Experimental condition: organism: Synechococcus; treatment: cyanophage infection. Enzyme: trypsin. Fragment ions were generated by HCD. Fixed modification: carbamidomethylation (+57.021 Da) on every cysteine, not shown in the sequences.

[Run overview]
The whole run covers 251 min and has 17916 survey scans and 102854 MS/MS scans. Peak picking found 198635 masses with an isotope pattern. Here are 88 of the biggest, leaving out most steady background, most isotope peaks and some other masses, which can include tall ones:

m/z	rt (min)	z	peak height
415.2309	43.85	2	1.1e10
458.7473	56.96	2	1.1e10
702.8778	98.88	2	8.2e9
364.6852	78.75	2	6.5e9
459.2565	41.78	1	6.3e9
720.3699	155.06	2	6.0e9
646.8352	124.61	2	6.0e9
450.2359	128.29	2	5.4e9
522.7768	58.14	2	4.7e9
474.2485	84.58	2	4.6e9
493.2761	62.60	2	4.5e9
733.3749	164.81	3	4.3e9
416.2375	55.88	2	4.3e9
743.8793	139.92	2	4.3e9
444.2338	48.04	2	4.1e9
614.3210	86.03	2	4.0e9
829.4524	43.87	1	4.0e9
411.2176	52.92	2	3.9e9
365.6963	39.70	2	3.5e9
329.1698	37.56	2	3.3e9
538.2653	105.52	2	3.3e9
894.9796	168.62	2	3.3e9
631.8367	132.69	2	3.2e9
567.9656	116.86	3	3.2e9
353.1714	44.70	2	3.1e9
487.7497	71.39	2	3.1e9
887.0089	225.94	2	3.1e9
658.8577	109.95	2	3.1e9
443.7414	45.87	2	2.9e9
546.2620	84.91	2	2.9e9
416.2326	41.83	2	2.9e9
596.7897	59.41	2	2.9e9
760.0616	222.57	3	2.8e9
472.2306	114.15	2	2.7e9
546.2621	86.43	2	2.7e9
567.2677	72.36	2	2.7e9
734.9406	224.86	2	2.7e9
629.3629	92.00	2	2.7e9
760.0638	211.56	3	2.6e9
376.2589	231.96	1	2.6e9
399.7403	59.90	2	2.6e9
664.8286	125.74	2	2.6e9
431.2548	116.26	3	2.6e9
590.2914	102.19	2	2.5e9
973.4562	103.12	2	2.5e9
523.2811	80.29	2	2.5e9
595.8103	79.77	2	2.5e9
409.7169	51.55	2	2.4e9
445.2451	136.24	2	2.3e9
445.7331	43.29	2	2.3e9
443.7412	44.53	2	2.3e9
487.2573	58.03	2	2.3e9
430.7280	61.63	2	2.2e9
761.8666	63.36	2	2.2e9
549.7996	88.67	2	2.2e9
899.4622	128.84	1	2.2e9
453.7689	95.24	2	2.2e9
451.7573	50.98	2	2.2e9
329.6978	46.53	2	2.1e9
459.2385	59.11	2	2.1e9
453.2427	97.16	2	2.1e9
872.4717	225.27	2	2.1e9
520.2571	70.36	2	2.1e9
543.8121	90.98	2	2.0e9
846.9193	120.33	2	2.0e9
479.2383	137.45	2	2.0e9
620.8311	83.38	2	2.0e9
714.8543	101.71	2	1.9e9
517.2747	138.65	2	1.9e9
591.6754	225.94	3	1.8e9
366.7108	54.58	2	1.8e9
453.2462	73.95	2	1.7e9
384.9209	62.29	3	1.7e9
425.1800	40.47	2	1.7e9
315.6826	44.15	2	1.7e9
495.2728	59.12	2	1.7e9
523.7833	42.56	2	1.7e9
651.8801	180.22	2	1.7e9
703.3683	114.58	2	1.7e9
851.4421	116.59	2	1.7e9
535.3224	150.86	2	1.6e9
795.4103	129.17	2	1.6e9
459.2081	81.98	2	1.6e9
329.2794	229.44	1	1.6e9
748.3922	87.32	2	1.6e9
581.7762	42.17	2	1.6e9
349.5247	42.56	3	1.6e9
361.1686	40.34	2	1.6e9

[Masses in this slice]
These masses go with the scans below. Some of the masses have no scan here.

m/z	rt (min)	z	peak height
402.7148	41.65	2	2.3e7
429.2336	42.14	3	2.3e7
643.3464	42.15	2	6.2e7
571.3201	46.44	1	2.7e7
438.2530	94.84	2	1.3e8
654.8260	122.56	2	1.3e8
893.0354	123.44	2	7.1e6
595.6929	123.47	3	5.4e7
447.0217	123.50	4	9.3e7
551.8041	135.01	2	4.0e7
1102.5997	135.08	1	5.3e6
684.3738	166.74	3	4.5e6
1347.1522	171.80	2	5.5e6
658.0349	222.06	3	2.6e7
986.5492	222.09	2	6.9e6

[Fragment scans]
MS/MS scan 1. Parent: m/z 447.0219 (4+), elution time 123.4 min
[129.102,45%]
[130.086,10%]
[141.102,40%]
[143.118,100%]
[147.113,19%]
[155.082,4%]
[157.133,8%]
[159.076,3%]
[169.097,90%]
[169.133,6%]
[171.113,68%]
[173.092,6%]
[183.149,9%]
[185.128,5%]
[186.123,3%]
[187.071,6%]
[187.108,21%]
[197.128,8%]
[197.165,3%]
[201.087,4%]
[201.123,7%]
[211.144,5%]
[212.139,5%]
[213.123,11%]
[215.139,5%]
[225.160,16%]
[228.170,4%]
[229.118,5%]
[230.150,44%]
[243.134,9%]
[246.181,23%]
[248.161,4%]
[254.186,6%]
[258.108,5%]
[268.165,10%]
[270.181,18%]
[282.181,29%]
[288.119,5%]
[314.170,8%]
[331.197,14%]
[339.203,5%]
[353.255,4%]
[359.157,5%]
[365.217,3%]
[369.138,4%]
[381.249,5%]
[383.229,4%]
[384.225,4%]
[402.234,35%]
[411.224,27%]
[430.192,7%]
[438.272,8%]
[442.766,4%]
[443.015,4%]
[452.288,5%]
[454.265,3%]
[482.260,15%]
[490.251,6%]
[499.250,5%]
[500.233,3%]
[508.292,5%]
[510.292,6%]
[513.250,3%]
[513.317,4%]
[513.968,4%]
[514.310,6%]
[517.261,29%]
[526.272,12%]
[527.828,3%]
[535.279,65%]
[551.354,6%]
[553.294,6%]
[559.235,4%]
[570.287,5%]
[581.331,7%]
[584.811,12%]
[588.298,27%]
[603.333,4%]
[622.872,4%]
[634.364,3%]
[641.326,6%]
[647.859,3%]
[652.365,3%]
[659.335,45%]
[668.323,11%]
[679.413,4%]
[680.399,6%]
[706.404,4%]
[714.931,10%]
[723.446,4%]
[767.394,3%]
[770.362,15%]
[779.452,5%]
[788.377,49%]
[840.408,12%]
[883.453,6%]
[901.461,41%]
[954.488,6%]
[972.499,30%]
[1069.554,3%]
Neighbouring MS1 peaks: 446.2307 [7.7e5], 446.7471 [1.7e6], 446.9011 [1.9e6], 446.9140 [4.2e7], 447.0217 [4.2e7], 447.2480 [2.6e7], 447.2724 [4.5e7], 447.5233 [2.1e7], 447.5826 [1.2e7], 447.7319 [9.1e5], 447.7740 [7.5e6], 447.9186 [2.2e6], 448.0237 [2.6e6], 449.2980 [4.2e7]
Proposed peptide: KVEAIIRPFKLDEVK
Probability correct: 50%
Alternatives: KVEAIIRPFKLEDVK - 40%
The evidence is split between these peptides.
Ions assigned, taking the likeliest candidate: 129.102 is y_1-H2O, 130.086 is y_1-NH3, 147.113 is y_1, 211.144 is b_2-NH3, 228.170 is b_2, 246.181 is y_2, 339.203 is b_3-H2O, 411.224 is b_4-NH3, 442.766 is p-NH3^4+, 443.015 is p-NH3^4+ 13C, 490.251 is y_4, 513.968 is b_13^3+, 527.828 is b_9^2+, 603.333 is y_5, 622.872 is y_10^2+, 679.413 is y_11^2+, 714.931 is y_12^2+, 779.452 is y_13^2+

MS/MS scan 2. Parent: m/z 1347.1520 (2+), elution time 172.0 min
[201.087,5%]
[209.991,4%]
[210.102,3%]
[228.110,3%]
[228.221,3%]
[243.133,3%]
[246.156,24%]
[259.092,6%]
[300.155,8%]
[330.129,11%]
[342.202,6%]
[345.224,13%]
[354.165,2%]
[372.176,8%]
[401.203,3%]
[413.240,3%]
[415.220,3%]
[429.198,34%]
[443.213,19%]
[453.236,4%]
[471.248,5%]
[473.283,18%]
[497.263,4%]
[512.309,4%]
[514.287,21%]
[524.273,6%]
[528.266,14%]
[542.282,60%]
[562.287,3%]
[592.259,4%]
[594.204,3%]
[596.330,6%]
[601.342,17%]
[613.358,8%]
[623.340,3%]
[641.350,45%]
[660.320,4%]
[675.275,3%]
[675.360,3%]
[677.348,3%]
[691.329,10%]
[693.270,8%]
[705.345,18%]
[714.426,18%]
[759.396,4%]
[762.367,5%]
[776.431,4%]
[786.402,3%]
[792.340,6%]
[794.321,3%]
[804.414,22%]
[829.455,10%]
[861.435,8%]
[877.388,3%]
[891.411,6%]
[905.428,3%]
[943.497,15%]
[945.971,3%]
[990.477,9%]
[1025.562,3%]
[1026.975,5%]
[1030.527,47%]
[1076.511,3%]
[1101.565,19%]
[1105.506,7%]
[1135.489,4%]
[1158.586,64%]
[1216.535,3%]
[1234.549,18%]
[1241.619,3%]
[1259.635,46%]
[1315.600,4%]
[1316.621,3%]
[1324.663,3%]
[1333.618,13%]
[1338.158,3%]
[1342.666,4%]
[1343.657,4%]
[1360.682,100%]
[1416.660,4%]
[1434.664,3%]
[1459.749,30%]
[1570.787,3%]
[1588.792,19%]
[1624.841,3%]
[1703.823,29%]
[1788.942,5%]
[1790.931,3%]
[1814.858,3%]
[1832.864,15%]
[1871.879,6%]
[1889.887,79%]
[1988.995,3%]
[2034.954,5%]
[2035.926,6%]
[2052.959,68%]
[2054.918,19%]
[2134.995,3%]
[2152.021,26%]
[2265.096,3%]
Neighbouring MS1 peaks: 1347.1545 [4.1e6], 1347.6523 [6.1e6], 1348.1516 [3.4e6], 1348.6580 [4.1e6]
Proposed peptide: VAEEIVYGEDEVTTGASNDLQQVAR
Probability correct: 99%
Ions assigned: 201.087 is int AE, 243.133 is int EI, 246.156 is y_2, 259.092 is int EE, 300.155 is b_3, 330.129 is int AEE, 342.202 is int EIV, 345.224 is y_3, 354.165 is int EEI-H2O, 372.176 is int EEI, 401.203 is a_4, 429.198 is b_4, 443.213 is int AEEI, 471.248 is int EEIV, 473.283 is y_4, 514.287 is a_5, 524.273 is b_5-H2O, 542.282 is b_5, 601.342 is y_5, 613.358 is a_6, 623.340 is b_6-H2O, 641.350 is b_6, 714.426 is y_6, 786.402 is b_7-H2O, 804.414 is b_7, 829.455 is y_7, 861.435 is b_8, 943.497 is y_8, 990.477 is b_9, 1026.975 is y_19^2+, 1030.527 is y_9, 1076.511 is y_20^2+, 1101.565 is y_10, 1105.506 is b_10, 1158.586 is y_11, 1216.535 is b_11-H2O, 1234.549 is b_11, 1241.619 is y_12-H2O, 1259.635 is y_12, 1315.600 is b_12-H2O, 1333.618 is b_12, 1342.666 is y_13-H2O, 1343.657 is y_13-NH3, 1360.682 is y_13, 1416.660 is b_13-H2O, 1434.664 is b_13, 1459.749 is y_14, 1570.787 is y_15-H2O, 1588.792 is y_15, 1703.823 is y_16, 1814.858 is y_17-H2O, 1832.864 is y_17, 1871.879 is y_18-H2O, 1889.887 is y_18, 2034.954 is y_19-H2O, 2035.926 is y_19-NH3, 2052.959 is y_19, 2134.995 is y_20-NH3, 2152.021 is y_20, 2265.096 is y_21

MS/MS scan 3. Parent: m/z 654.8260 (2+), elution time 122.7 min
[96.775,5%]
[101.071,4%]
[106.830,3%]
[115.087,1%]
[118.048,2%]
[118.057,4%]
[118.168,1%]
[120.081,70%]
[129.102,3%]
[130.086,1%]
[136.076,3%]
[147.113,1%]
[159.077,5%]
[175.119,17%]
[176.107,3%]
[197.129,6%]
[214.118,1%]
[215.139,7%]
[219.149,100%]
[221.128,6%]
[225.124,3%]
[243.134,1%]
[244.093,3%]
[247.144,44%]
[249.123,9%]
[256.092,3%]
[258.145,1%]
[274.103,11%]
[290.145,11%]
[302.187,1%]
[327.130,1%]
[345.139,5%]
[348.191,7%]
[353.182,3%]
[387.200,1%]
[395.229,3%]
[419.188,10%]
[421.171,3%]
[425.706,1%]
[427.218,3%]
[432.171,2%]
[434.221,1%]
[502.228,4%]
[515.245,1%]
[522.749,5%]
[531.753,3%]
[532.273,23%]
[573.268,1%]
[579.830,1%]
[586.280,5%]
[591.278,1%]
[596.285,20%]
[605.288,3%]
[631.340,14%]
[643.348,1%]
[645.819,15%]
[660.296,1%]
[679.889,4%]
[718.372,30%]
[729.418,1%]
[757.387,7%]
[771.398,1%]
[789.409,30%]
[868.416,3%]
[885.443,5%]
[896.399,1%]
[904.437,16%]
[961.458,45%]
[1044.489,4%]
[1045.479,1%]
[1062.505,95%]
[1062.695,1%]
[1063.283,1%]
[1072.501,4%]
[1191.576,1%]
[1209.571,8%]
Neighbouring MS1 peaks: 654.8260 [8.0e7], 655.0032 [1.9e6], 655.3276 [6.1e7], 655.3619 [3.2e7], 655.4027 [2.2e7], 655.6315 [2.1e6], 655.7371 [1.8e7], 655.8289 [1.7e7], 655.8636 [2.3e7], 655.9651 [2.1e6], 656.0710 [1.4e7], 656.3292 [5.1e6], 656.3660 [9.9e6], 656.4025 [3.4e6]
Proposed peptide: VFTGDASVLEDR
Probability correct: 99%
Ions assigned: 120.081 is immonium F, 159.077 is int TG, 175.119 is y_1, 215.139 is int LE-CO, 219.149 is a_2, 221.128 is int FT-CO, 225.124 is int LE-H2O, 243.134 is int LE, 244.093 is int GDA, 247.144 is b_2, 249.123 is int FT, 256.092 is int TGD-H2O, 258.145 is int ASV, 274.103 is int TGD, 290.145 is y_2, 345.139 is int TGDA, 348.191 is b_3, 387.200 is b_4-H2O, 419.188 is y_3, 421.171 is int FTGD, 502.228 is b_5-H2O, 515.245 is y_4-NH3, 522.749 is y_10-H2O^2+, 531.753 is y_10^2+, 532.273 is y_4, 573.268 is b_6-H2O, 591.278 is b_6, 596.285 is y_11-H2O^2+, 605.288 is y_11^2+, 631.340 is y_5, 645.819 is p-H2O^2+, 660.296 is b_7-H2O, 718.372 is y_6, 771.398 is y_7-H2O, 789.409 is y_7, 904.437 is y_8, 961.458 is y_9, 1044.489 is y_10-H2O, 1045.479 is y_10-NH3, 1062.505 is y_10, 1209.571 is y_11

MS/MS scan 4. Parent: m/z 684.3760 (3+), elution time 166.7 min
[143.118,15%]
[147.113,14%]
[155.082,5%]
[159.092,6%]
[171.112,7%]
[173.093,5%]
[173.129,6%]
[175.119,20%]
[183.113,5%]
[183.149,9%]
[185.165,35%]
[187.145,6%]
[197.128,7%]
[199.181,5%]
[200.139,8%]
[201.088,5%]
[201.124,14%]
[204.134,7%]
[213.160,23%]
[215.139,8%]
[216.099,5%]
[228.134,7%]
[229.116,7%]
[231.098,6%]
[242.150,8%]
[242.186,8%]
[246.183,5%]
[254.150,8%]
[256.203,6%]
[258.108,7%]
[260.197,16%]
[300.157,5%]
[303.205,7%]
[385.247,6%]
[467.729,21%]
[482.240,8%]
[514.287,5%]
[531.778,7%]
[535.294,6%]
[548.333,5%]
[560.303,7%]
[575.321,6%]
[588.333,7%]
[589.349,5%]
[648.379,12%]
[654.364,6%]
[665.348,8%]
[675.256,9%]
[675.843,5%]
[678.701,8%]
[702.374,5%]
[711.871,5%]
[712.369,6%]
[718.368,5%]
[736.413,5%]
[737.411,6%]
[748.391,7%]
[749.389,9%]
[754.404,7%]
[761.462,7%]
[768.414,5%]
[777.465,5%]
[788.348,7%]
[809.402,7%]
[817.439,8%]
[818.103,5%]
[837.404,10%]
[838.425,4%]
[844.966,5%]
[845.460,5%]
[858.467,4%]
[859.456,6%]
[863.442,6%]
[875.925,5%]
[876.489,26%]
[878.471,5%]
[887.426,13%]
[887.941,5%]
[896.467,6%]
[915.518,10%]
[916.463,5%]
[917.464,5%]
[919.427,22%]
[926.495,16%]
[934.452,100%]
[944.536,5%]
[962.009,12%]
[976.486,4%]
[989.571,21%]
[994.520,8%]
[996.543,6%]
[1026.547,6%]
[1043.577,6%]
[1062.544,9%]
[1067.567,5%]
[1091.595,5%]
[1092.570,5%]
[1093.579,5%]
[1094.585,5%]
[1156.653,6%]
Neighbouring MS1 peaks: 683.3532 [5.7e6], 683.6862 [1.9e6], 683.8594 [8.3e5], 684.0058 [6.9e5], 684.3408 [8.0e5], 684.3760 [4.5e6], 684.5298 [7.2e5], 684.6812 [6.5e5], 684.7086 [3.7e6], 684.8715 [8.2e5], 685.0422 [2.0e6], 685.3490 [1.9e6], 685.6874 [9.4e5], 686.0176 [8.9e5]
Proposed peptide: KAYTALLDLKPGDEFEIK
Probability correct: 99%
Ions assigned: 147.113 is y_1, 183.113 is b_2-NH3, 200.139 is b_2, 242.186 is y_2-H2O, 260.197 is y_2, 467.729 is y_8^2+, 531.778 is y_9^2+, 535.294 is b_5, 648.379 is b_6, 665.348 is y_5, 678.701 is p-NH3^3+, 702.374 is y_12^2+, 749.389 is b_14-H2O^2+, 761.462 is b_7, 837.404 is y_7, 844.966 is y_15^2+, 858.467 is b_8-H2O, 859.456 is b_8-NH3, 876.489 is b_8, 887.941 is b_16-NH3^2+, 896.467 is b_16^2+, 926.495 is y_16^2+, 934.452 is y_8, 962.009 is y_17^2+, 989.571 is b_9, 1062.544 is y_9

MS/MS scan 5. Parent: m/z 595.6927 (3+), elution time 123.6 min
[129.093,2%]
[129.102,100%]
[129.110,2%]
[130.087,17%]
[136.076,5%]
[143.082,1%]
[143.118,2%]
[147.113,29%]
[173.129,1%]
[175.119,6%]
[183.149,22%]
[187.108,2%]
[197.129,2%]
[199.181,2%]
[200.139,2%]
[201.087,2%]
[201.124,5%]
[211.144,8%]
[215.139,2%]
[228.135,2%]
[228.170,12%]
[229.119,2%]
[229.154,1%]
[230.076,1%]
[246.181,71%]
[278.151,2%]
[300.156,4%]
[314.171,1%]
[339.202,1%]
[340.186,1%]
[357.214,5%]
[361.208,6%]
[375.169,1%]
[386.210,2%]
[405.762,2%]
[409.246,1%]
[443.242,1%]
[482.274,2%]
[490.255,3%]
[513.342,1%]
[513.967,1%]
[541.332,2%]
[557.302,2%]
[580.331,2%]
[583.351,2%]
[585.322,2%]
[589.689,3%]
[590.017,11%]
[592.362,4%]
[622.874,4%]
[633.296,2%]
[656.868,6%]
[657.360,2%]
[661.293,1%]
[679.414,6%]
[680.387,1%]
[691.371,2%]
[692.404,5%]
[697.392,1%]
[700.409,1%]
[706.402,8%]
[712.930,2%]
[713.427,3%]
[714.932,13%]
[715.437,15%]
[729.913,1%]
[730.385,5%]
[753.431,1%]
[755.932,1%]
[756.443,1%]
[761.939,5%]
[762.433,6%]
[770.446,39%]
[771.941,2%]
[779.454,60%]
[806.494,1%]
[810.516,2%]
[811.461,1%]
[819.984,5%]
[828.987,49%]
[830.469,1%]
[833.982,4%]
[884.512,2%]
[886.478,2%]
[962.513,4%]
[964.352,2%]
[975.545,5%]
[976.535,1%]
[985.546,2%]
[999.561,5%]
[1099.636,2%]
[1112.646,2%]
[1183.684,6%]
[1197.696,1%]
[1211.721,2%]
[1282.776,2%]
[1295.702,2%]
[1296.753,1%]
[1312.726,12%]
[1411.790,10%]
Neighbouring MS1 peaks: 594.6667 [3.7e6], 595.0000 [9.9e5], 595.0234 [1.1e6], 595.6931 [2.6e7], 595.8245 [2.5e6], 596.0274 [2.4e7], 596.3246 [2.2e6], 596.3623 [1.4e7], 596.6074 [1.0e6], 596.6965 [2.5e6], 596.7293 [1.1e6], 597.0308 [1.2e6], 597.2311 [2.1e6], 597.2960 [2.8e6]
Proposed peptide: KVEAIIRPFKLEDVK
Probability correct: 90%
Ions assigned: 129.102 is y_1-H2O, 130.087 is y_1-NH3, 147.113 is y_1, 201.087 is int EA, 201.124 is int VE-CO, 211.144 is b_2-NH3, 228.170 is b_2, 229.119 is int VE, 229.154 is y_2-NH3, 246.181 is y_2, 300.156 is int VEA, 314.171 is int EAI, 339.202 is b_3-H2O, 340.186 is b_3-NH3, 357.214 is b_3, 361.208 is y_3, 405.762 is b_7^2+, 490.255 is y_4, 513.342 is a_5, 541.332 is b_5, 583.351 is b_10-NH3^2+, 585.322 is y_5-H2O, 589.689 is p-H2O^3+, 590.017 is p-NH3^3+, 622.874 is y_10^2+, 679.414 is y_11^2+, 712.930 is b_12^2+, 713.427 is y_6-H2O, 714.932 is y_12^2+, 715.437 is y_12^2+ 13C, 761.939 is b_13-NH3^2+, 770.446 is b_13^2+, 779.454 is y_13^2+, 810.516 is b_7, 811.461 is b_14-NH3^2+, 819.984 is b_14^2+, 828.987 is y_14^2+, 975.545 is y_8

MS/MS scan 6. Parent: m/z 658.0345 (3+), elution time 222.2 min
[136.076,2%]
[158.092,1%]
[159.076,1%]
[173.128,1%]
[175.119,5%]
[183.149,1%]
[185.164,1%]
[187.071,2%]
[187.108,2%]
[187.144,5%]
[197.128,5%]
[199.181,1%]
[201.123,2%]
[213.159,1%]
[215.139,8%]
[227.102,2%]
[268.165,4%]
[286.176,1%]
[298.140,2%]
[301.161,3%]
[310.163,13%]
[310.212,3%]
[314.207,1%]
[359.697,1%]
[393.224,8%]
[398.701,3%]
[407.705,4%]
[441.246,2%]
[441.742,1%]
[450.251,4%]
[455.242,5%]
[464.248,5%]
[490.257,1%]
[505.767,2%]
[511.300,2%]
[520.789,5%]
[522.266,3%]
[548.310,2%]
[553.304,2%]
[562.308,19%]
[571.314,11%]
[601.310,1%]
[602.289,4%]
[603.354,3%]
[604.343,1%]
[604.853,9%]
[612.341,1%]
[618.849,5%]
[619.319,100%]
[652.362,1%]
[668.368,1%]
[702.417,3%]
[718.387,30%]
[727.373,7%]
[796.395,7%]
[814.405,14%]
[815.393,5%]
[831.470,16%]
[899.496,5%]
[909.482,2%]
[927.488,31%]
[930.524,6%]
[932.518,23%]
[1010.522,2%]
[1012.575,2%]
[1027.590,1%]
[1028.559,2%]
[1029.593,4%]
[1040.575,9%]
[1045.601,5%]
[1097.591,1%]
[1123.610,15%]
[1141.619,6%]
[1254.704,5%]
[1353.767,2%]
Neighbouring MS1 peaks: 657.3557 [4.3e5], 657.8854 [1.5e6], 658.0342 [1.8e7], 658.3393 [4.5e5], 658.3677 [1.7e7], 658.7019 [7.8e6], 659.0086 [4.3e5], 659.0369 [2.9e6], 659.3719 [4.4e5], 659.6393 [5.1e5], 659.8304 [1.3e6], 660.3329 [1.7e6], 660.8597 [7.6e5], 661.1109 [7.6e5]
Proposed peptide: SGRPITDSLLTLVPEAFR
Probability correct: 99%
Ions assigned: 158.092 is y_1-NH3, 173.128 is int SL-CO, 175.119 is y_1, 185.164 is int LV-CO, 187.144 is int IT-CO, 197.128 is int VP, 201.123 is int SL, 213.159 is int LV, 215.139 is int IT, 227.102 is int PE, 298.140 is int PEA, 301.161 is b_3, 310.163 is y_5^2+, 310.212 is int LVP, 314.207 is int SLL, 359.697 is y_6^2+, 393.224 is y_3, 398.701 is b_8-H2O^2+, 407.705 is b_8^2+, 455.242 is b_9-H2O^2+, 464.248 is b_9^2+, 511.300 is b_5, 520.789 is b_10^2+, 522.266 is y_4, 562.308 is b_11-H2O^2+, 571.314 is b_11^2+, 601.310 is y_5-H2O, 602.289 is y_5-NH3, 612.341 is b_6, 618.849 is b_12-H2O^2+, 619.319 is y_5, 652.362 is p-NH3^3+, 718.387 is y_6, 727.373 is b_7, 796.395 is b_8-H2O, 814.405 is b_8, 831.470 is y_7, 899.496 is b_17^2+, 909.482 is b_9-H2O, 927.488 is b_9, 932.518 is y_8, 1012.575 is a_10, 1027.590 is y_9-H2O, 1040.575 is b_10, 1045.601 is y_9, 1123.610 is b_11-H2O, 1141.619 is b_11, 1254.704 is b_12, 1353.767 is b_13

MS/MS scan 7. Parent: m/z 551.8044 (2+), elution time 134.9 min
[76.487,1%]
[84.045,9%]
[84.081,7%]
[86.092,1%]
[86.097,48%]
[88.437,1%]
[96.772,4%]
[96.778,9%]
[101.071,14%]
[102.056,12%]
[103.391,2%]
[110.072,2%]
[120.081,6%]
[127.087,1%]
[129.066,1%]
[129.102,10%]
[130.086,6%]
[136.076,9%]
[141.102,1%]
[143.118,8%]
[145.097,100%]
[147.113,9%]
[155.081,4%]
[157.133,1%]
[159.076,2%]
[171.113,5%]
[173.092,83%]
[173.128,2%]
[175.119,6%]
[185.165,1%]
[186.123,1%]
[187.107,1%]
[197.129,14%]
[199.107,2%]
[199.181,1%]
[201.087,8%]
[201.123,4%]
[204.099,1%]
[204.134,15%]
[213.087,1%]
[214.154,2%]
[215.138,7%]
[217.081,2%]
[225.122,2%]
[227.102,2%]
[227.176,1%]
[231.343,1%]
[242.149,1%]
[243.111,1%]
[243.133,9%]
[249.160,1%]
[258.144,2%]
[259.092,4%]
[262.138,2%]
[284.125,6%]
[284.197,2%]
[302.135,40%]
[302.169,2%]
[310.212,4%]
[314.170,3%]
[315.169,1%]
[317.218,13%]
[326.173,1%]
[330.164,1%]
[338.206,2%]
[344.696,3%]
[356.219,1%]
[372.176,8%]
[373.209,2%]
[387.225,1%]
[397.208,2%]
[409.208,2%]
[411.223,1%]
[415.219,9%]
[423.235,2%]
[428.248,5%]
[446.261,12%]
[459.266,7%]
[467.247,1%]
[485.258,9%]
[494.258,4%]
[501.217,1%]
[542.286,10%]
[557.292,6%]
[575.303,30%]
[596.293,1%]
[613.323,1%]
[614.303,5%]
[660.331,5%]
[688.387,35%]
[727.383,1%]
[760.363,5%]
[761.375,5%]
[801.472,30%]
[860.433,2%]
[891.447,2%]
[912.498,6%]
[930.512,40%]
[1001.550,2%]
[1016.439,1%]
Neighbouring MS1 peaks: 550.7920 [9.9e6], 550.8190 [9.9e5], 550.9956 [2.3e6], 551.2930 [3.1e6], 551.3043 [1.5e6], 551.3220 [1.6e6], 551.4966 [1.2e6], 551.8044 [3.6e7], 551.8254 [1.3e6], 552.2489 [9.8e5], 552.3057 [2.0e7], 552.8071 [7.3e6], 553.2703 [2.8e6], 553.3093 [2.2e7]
Proposed peptide: TAEIIEEIGK
Probability correct: 99%
Ions assigned: 84.045 is immonium E-H2O, 84.081 is immonium K-NH3, 86.097 is immonium L/I, 102.056 is immonium E, 129.102 is y_1-H2O, 130.086 is y_1-NH3, 143.118 is int IG-CO, 145.097 is a_2, 147.113 is y_1, 155.081 is b_2-H2O, 171.113 is int IG, 173.092 is b_2, 186.123 is y_2-H2O, 187.107 is y_2-NH3, 199.181 is int II-CO, 201.087 is int AE, 204.134 is y_2, 215.138 is int EI-CO, 225.122 is int EI-H2O, 227.176 is int II, 243.133 is int EI, 259.092 is int EE, 284.125 is b_3-H2O, 302.135 is b_3, 314.170 is int AEI, 317.218 is y_3, 338.206 is int EII-H2O, 344.696 is y_6^2+, 356.219 is int EII, 372.176 is int IEE, 387.225 is a_4, 397.208 is b_4-H2O, 415.219 is b_4, 428.248 is y_4-H2O, 446.261 is y_4, 485.258 is int EIIE, 557.292 is y_5-H2O, 575.303 is y_5, 688.387 is y_6, 801.472 is y_7, 912.498 is y_8-H2O, 930.512 is y_8, 1001.550 is y_9

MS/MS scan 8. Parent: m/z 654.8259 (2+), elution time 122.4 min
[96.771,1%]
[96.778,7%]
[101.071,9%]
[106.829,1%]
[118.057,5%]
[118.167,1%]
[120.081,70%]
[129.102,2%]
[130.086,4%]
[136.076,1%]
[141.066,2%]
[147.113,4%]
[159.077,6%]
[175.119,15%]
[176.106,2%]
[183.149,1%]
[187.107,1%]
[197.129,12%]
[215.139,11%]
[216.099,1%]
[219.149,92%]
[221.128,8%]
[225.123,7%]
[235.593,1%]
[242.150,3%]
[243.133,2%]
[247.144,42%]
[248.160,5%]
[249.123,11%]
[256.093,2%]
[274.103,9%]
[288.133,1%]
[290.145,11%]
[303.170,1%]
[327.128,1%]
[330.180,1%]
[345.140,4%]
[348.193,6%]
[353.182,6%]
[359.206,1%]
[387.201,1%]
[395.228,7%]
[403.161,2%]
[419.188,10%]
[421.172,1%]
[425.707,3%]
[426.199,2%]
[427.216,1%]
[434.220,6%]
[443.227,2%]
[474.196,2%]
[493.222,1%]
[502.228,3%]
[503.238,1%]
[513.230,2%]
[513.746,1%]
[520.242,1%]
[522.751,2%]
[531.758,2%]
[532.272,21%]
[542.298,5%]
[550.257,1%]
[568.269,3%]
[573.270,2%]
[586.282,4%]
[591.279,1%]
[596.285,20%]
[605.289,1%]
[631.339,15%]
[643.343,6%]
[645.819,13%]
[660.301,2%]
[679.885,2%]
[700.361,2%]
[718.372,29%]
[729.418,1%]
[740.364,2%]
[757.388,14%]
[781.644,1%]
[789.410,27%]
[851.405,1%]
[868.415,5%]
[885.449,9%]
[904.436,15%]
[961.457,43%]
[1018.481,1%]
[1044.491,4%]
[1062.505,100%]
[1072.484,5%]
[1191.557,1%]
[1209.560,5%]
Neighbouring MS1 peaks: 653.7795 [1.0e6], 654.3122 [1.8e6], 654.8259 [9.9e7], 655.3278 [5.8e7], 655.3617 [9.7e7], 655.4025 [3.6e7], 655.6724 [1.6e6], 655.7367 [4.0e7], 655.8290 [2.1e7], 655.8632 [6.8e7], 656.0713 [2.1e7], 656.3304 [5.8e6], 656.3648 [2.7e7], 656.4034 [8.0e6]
The same precursor as scan 3 and at about the same time. The peaks in common include that scan's y_5, y_6, y_7, y_8, y_9, y_10, y_10^2+ and y_11^2+.
Proposed peptide: VFTGDASVLEDR
Probability correct: 99%
Ions assigned: 120.081 is immonium F, 141.066 is int TG-H2O, 159.077 is int TG, 175.119 is y_1, 187.107 is int SV, 215.139 is int LE-CO, 219.149 is a_2, 221.128 is int FT-CO, 225.123 is int LE-H2O, 243.133 is int LE, 247.144 is b_2, 249.123 is int FT, 256.093 is int TGD-H2O, 274.103 is int TGD, 290.145 is y_2, 330.180 is b_3-H2O, 345.140 is int TGDA, 348.193 is b_3, 387.201 is b_4-H2O, 419.188 is y_3, 421.172 is int FTGD, 502.228 is b_5-H2O, 520.242 is b_5, 522.751 is y_10-H2O^2+, 531.758 is y_10^2+, 532.272 is y_4, 573.270 is b_6-H2O, 591.279 is b_6, 596.285 is y_11-H2O^2+, 605.289 is y_11^2+, 631.339 is y_5, 645.819 is p-H2O^2+, 660.301 is b_7-H2O, 700.361 is y_6-H2O, 718.372 is y_6, 789.410 is y_7, 904.436 is y_8, 961.457 is y_9, 1044.491 is y_10-H2O, 1062.505 is y_10, 1191.557 is y_11-H2O

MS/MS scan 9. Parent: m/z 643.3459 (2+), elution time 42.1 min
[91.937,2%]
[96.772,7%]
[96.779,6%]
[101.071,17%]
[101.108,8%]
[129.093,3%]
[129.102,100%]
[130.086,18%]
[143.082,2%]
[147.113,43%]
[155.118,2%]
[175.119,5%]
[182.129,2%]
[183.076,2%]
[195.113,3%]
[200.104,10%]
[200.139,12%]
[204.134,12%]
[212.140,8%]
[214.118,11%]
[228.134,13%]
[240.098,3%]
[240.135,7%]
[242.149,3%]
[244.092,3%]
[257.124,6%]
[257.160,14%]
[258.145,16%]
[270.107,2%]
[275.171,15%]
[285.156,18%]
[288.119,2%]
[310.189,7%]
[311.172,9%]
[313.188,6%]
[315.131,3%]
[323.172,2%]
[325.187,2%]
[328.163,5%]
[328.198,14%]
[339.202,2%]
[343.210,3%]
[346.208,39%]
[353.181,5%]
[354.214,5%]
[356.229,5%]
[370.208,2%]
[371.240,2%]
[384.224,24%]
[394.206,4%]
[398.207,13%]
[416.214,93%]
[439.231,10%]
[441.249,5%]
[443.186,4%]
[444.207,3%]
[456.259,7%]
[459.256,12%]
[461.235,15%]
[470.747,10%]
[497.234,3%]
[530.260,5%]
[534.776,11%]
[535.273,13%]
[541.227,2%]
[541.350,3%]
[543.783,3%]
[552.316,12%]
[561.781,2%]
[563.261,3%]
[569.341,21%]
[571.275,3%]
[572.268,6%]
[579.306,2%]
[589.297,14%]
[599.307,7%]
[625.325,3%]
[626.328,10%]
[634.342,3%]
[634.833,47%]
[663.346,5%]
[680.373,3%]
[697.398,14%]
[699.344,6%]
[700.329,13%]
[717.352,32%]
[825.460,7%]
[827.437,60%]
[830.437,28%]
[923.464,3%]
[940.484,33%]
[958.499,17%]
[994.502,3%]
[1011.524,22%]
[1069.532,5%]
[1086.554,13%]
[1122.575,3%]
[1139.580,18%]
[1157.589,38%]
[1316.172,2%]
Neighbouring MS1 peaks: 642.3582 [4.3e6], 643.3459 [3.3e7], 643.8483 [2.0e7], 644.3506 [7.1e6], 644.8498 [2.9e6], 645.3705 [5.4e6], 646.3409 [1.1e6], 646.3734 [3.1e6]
Proposed peptide: KAQQIQQDAQK
Probability correct: 99%
Ions assigned: 101.071 is immonium Q, 101.108 is a_1, 129.102 is y_1-H2O, 130.086 is y_1-NH3, 147.113 is y_1, 182.129 is b_2-H2O, 200.104 is int AQ, 200.139 is b_2, 242.149 is int QI, 244.092 is int QD, 257.124 is int QQ, 257.160 is y_2-H2O, 258.145 is y_2-NH3, 275.171 is y_2, 310.189 is b_3-H2O, 311.172 is b_3-NH3, 315.131 is int QDA, 328.163 is int AQQ, 328.198 is b_3, 346.208 is y_3, 370.208 is int QQI, 439.231 is b_4-NH3, 441.249 is int AQQI, 443.186 is int QQDA, 444.207 is y_4-NH3, 456.259 is b_4, 461.235 is y_4, 470.747 is b_8^2+, 534.776 is y_9-H2O^2+, 535.273 is y_9-NH3^2+, 541.350 is a_5, 543.783 is y_9^2+, 552.316 is b_5-NH3, 561.781 is b_10-NH3^2+, 569.341 is b_5, 572.268 is y_5-NH3, 579.306 is y_10^2+, 589.297 is y_5, 634.342 is p-H2O^2+, 634.833 is p-NH3^2+, 680.373 is b_6-NH3, 697.398 is b_6, 699.344 is y_6-H2O, 700.329 is y_6-NH3, 717.352 is y_6, 825.460 is b_7, 830.437 is y_7, 923.464 is b_8-NH3, 940.484 is b_8, 958.499 is y_8, 994.502 is b_9-NH3, 1011.524 is b_9, 1069.532 is y_9-NH3, 1086.554 is y_9, 1139.580 is b_10, 1157.589 is y_10

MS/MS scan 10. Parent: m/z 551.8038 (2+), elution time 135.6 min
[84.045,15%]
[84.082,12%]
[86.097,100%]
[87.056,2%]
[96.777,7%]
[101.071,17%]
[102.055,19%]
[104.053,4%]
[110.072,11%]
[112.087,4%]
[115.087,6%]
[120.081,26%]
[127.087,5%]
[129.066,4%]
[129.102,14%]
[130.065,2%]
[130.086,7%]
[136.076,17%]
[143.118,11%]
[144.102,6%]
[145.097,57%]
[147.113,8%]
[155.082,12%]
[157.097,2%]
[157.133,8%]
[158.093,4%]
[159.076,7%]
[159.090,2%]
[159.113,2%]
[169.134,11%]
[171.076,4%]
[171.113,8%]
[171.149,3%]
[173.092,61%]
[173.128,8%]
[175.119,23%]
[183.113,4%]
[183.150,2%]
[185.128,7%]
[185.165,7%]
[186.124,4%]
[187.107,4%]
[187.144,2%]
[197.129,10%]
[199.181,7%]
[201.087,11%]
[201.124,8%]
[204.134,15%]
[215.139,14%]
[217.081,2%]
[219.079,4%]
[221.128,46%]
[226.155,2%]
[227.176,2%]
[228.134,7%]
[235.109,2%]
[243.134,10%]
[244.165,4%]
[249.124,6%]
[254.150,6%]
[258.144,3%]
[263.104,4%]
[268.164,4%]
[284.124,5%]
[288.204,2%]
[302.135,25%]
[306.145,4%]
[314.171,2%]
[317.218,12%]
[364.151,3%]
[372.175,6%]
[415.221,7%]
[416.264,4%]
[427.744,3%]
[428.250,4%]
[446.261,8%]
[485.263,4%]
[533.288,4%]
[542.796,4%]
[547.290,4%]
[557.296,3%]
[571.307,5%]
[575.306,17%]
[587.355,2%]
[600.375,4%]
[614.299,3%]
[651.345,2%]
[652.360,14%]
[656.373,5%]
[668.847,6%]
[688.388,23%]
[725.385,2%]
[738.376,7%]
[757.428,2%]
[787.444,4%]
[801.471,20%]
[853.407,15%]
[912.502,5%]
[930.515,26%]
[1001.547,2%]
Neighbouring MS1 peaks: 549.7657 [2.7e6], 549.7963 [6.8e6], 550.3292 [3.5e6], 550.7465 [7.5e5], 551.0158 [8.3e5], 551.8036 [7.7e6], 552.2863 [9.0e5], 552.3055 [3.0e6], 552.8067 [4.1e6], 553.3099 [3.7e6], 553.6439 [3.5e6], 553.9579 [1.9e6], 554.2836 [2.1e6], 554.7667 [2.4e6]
Same precursor as scan 7. The peaks in common include scan 7's y_2, y_3, y_4, y_5, y_6, y_7, y_8 and y_9.
Proposed peptide: TAEIIEEIGK
Probability correct: 99%
Ions assigned: 84.045 is immonium E-H2O, 84.082 is immonium K-NH3, 86.097 is immonium L/I, 102.055 is immonium E, 129.102 is y_1-H2O, 130.086 is y_1-NH3, 143.118 is int IG-CO, 145.097 is a_2, 147.113 is y_1, 155.082 is b_2-H2O, 171.113 is int IG, 173.092 is b_2, 186.124 is y_2-H2O, 187.107 is y_2-NH3, 199.181 is int II-CO, 201.087 is int AE, 204.134 is y_2, 215.139 is int EI-CO, 227.176 is int II, 243.134 is int EI, 284.124 is b_3-H2O, 302.135 is b_3, 314.171 is int AEI, 317.218 is y_3, 372.175 is int IEE, 415.221 is b_4, 428.250 is y_4-H2O, 446.261 is y_4, 485.263 is int EIIE, 542.796 is p-H2O^2+, 557.296 is y_5-H2O, 575.306 is y_5, 688.388 is y_6, 801.471 is y_7, 912.502 is y_8-H2O, 930.515 is y_8, 1001.547 is y_9

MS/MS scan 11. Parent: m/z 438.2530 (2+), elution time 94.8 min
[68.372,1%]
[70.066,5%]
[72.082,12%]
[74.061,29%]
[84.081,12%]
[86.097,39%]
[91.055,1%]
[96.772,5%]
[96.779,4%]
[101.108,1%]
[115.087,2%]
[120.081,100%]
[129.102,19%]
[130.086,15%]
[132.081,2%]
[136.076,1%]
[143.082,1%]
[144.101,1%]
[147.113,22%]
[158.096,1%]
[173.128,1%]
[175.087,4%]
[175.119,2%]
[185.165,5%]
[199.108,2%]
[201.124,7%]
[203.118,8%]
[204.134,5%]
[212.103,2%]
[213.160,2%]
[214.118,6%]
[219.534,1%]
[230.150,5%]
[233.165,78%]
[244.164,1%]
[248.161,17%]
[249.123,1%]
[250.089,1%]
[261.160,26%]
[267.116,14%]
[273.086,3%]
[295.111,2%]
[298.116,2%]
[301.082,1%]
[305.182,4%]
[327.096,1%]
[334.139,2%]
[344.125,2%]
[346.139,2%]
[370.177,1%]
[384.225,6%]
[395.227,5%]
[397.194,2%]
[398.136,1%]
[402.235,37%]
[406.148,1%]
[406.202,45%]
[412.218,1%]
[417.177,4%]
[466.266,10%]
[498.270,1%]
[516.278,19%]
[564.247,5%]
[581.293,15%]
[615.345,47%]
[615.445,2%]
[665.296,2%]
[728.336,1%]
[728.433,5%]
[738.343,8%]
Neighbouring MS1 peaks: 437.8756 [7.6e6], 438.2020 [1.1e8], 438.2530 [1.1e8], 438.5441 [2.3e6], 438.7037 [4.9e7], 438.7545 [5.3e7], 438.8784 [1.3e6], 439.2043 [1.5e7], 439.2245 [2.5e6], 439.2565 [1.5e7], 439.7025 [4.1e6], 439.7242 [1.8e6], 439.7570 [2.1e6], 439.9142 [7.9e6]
Proposed peptide: FLVNPTGK
Probability correct: 50%
Alternatives: FIVNPTGK - 50%
Leucine and isoleucine cannot be told apart here.
Ions assigned, taking the likeliest candidate: 70.066 is immonium P, 72.082 is immonium V, 74.061 is immonium T, 84.081 is immonium K-NH3, 86.097 is immonium L/I, 101.108 is immonium K, 120.081 is immonium F, 129.102 is y_1-H2O, 130.086 is y_1-NH3, 147.113 is y_1, 185.165 is int LV-CO, 199.108 is int PT, 204.134 is y_2, 212.103 is int NP, 213.160 is int LV, 214.118 is int VN, 233.165 is a_2, 261.160 is b_2, 305.182 is y_3, 384.225 is y_4-H2O, 402.235 is y_4, 412.218 is int VNPT, 498.270 is y_5-H2O, 516.278 is y_5, 615.345 is y_6, 728.433 is y_7

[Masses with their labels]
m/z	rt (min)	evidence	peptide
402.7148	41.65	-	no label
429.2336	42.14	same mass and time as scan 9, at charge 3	KAQQIQQDAQK
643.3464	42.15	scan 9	KAQQIQQDAQK
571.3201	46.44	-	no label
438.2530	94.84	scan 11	FLVNPTGK (I or L uncertain)
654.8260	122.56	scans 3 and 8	VFTGDASVLEDR
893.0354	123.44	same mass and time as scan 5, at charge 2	KVEAIIRPFKLEDVK
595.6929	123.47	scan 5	KVEAIIRPFKLEDVK
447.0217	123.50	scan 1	KVEAIIRPFKLDEVK (only a guess)
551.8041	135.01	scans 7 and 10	TAEIIEEIGK
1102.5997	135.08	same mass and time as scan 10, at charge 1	TAEIIEEIGK
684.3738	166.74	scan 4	KAYTALLDLKPGDEFEIK
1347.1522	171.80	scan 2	VAEEIVYGEDEVTTGASNDLQQVAR
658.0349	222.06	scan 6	SGRPITDSLLTLVPEAFR
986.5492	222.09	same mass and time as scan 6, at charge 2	SGRPITDSLLTLVPEAFR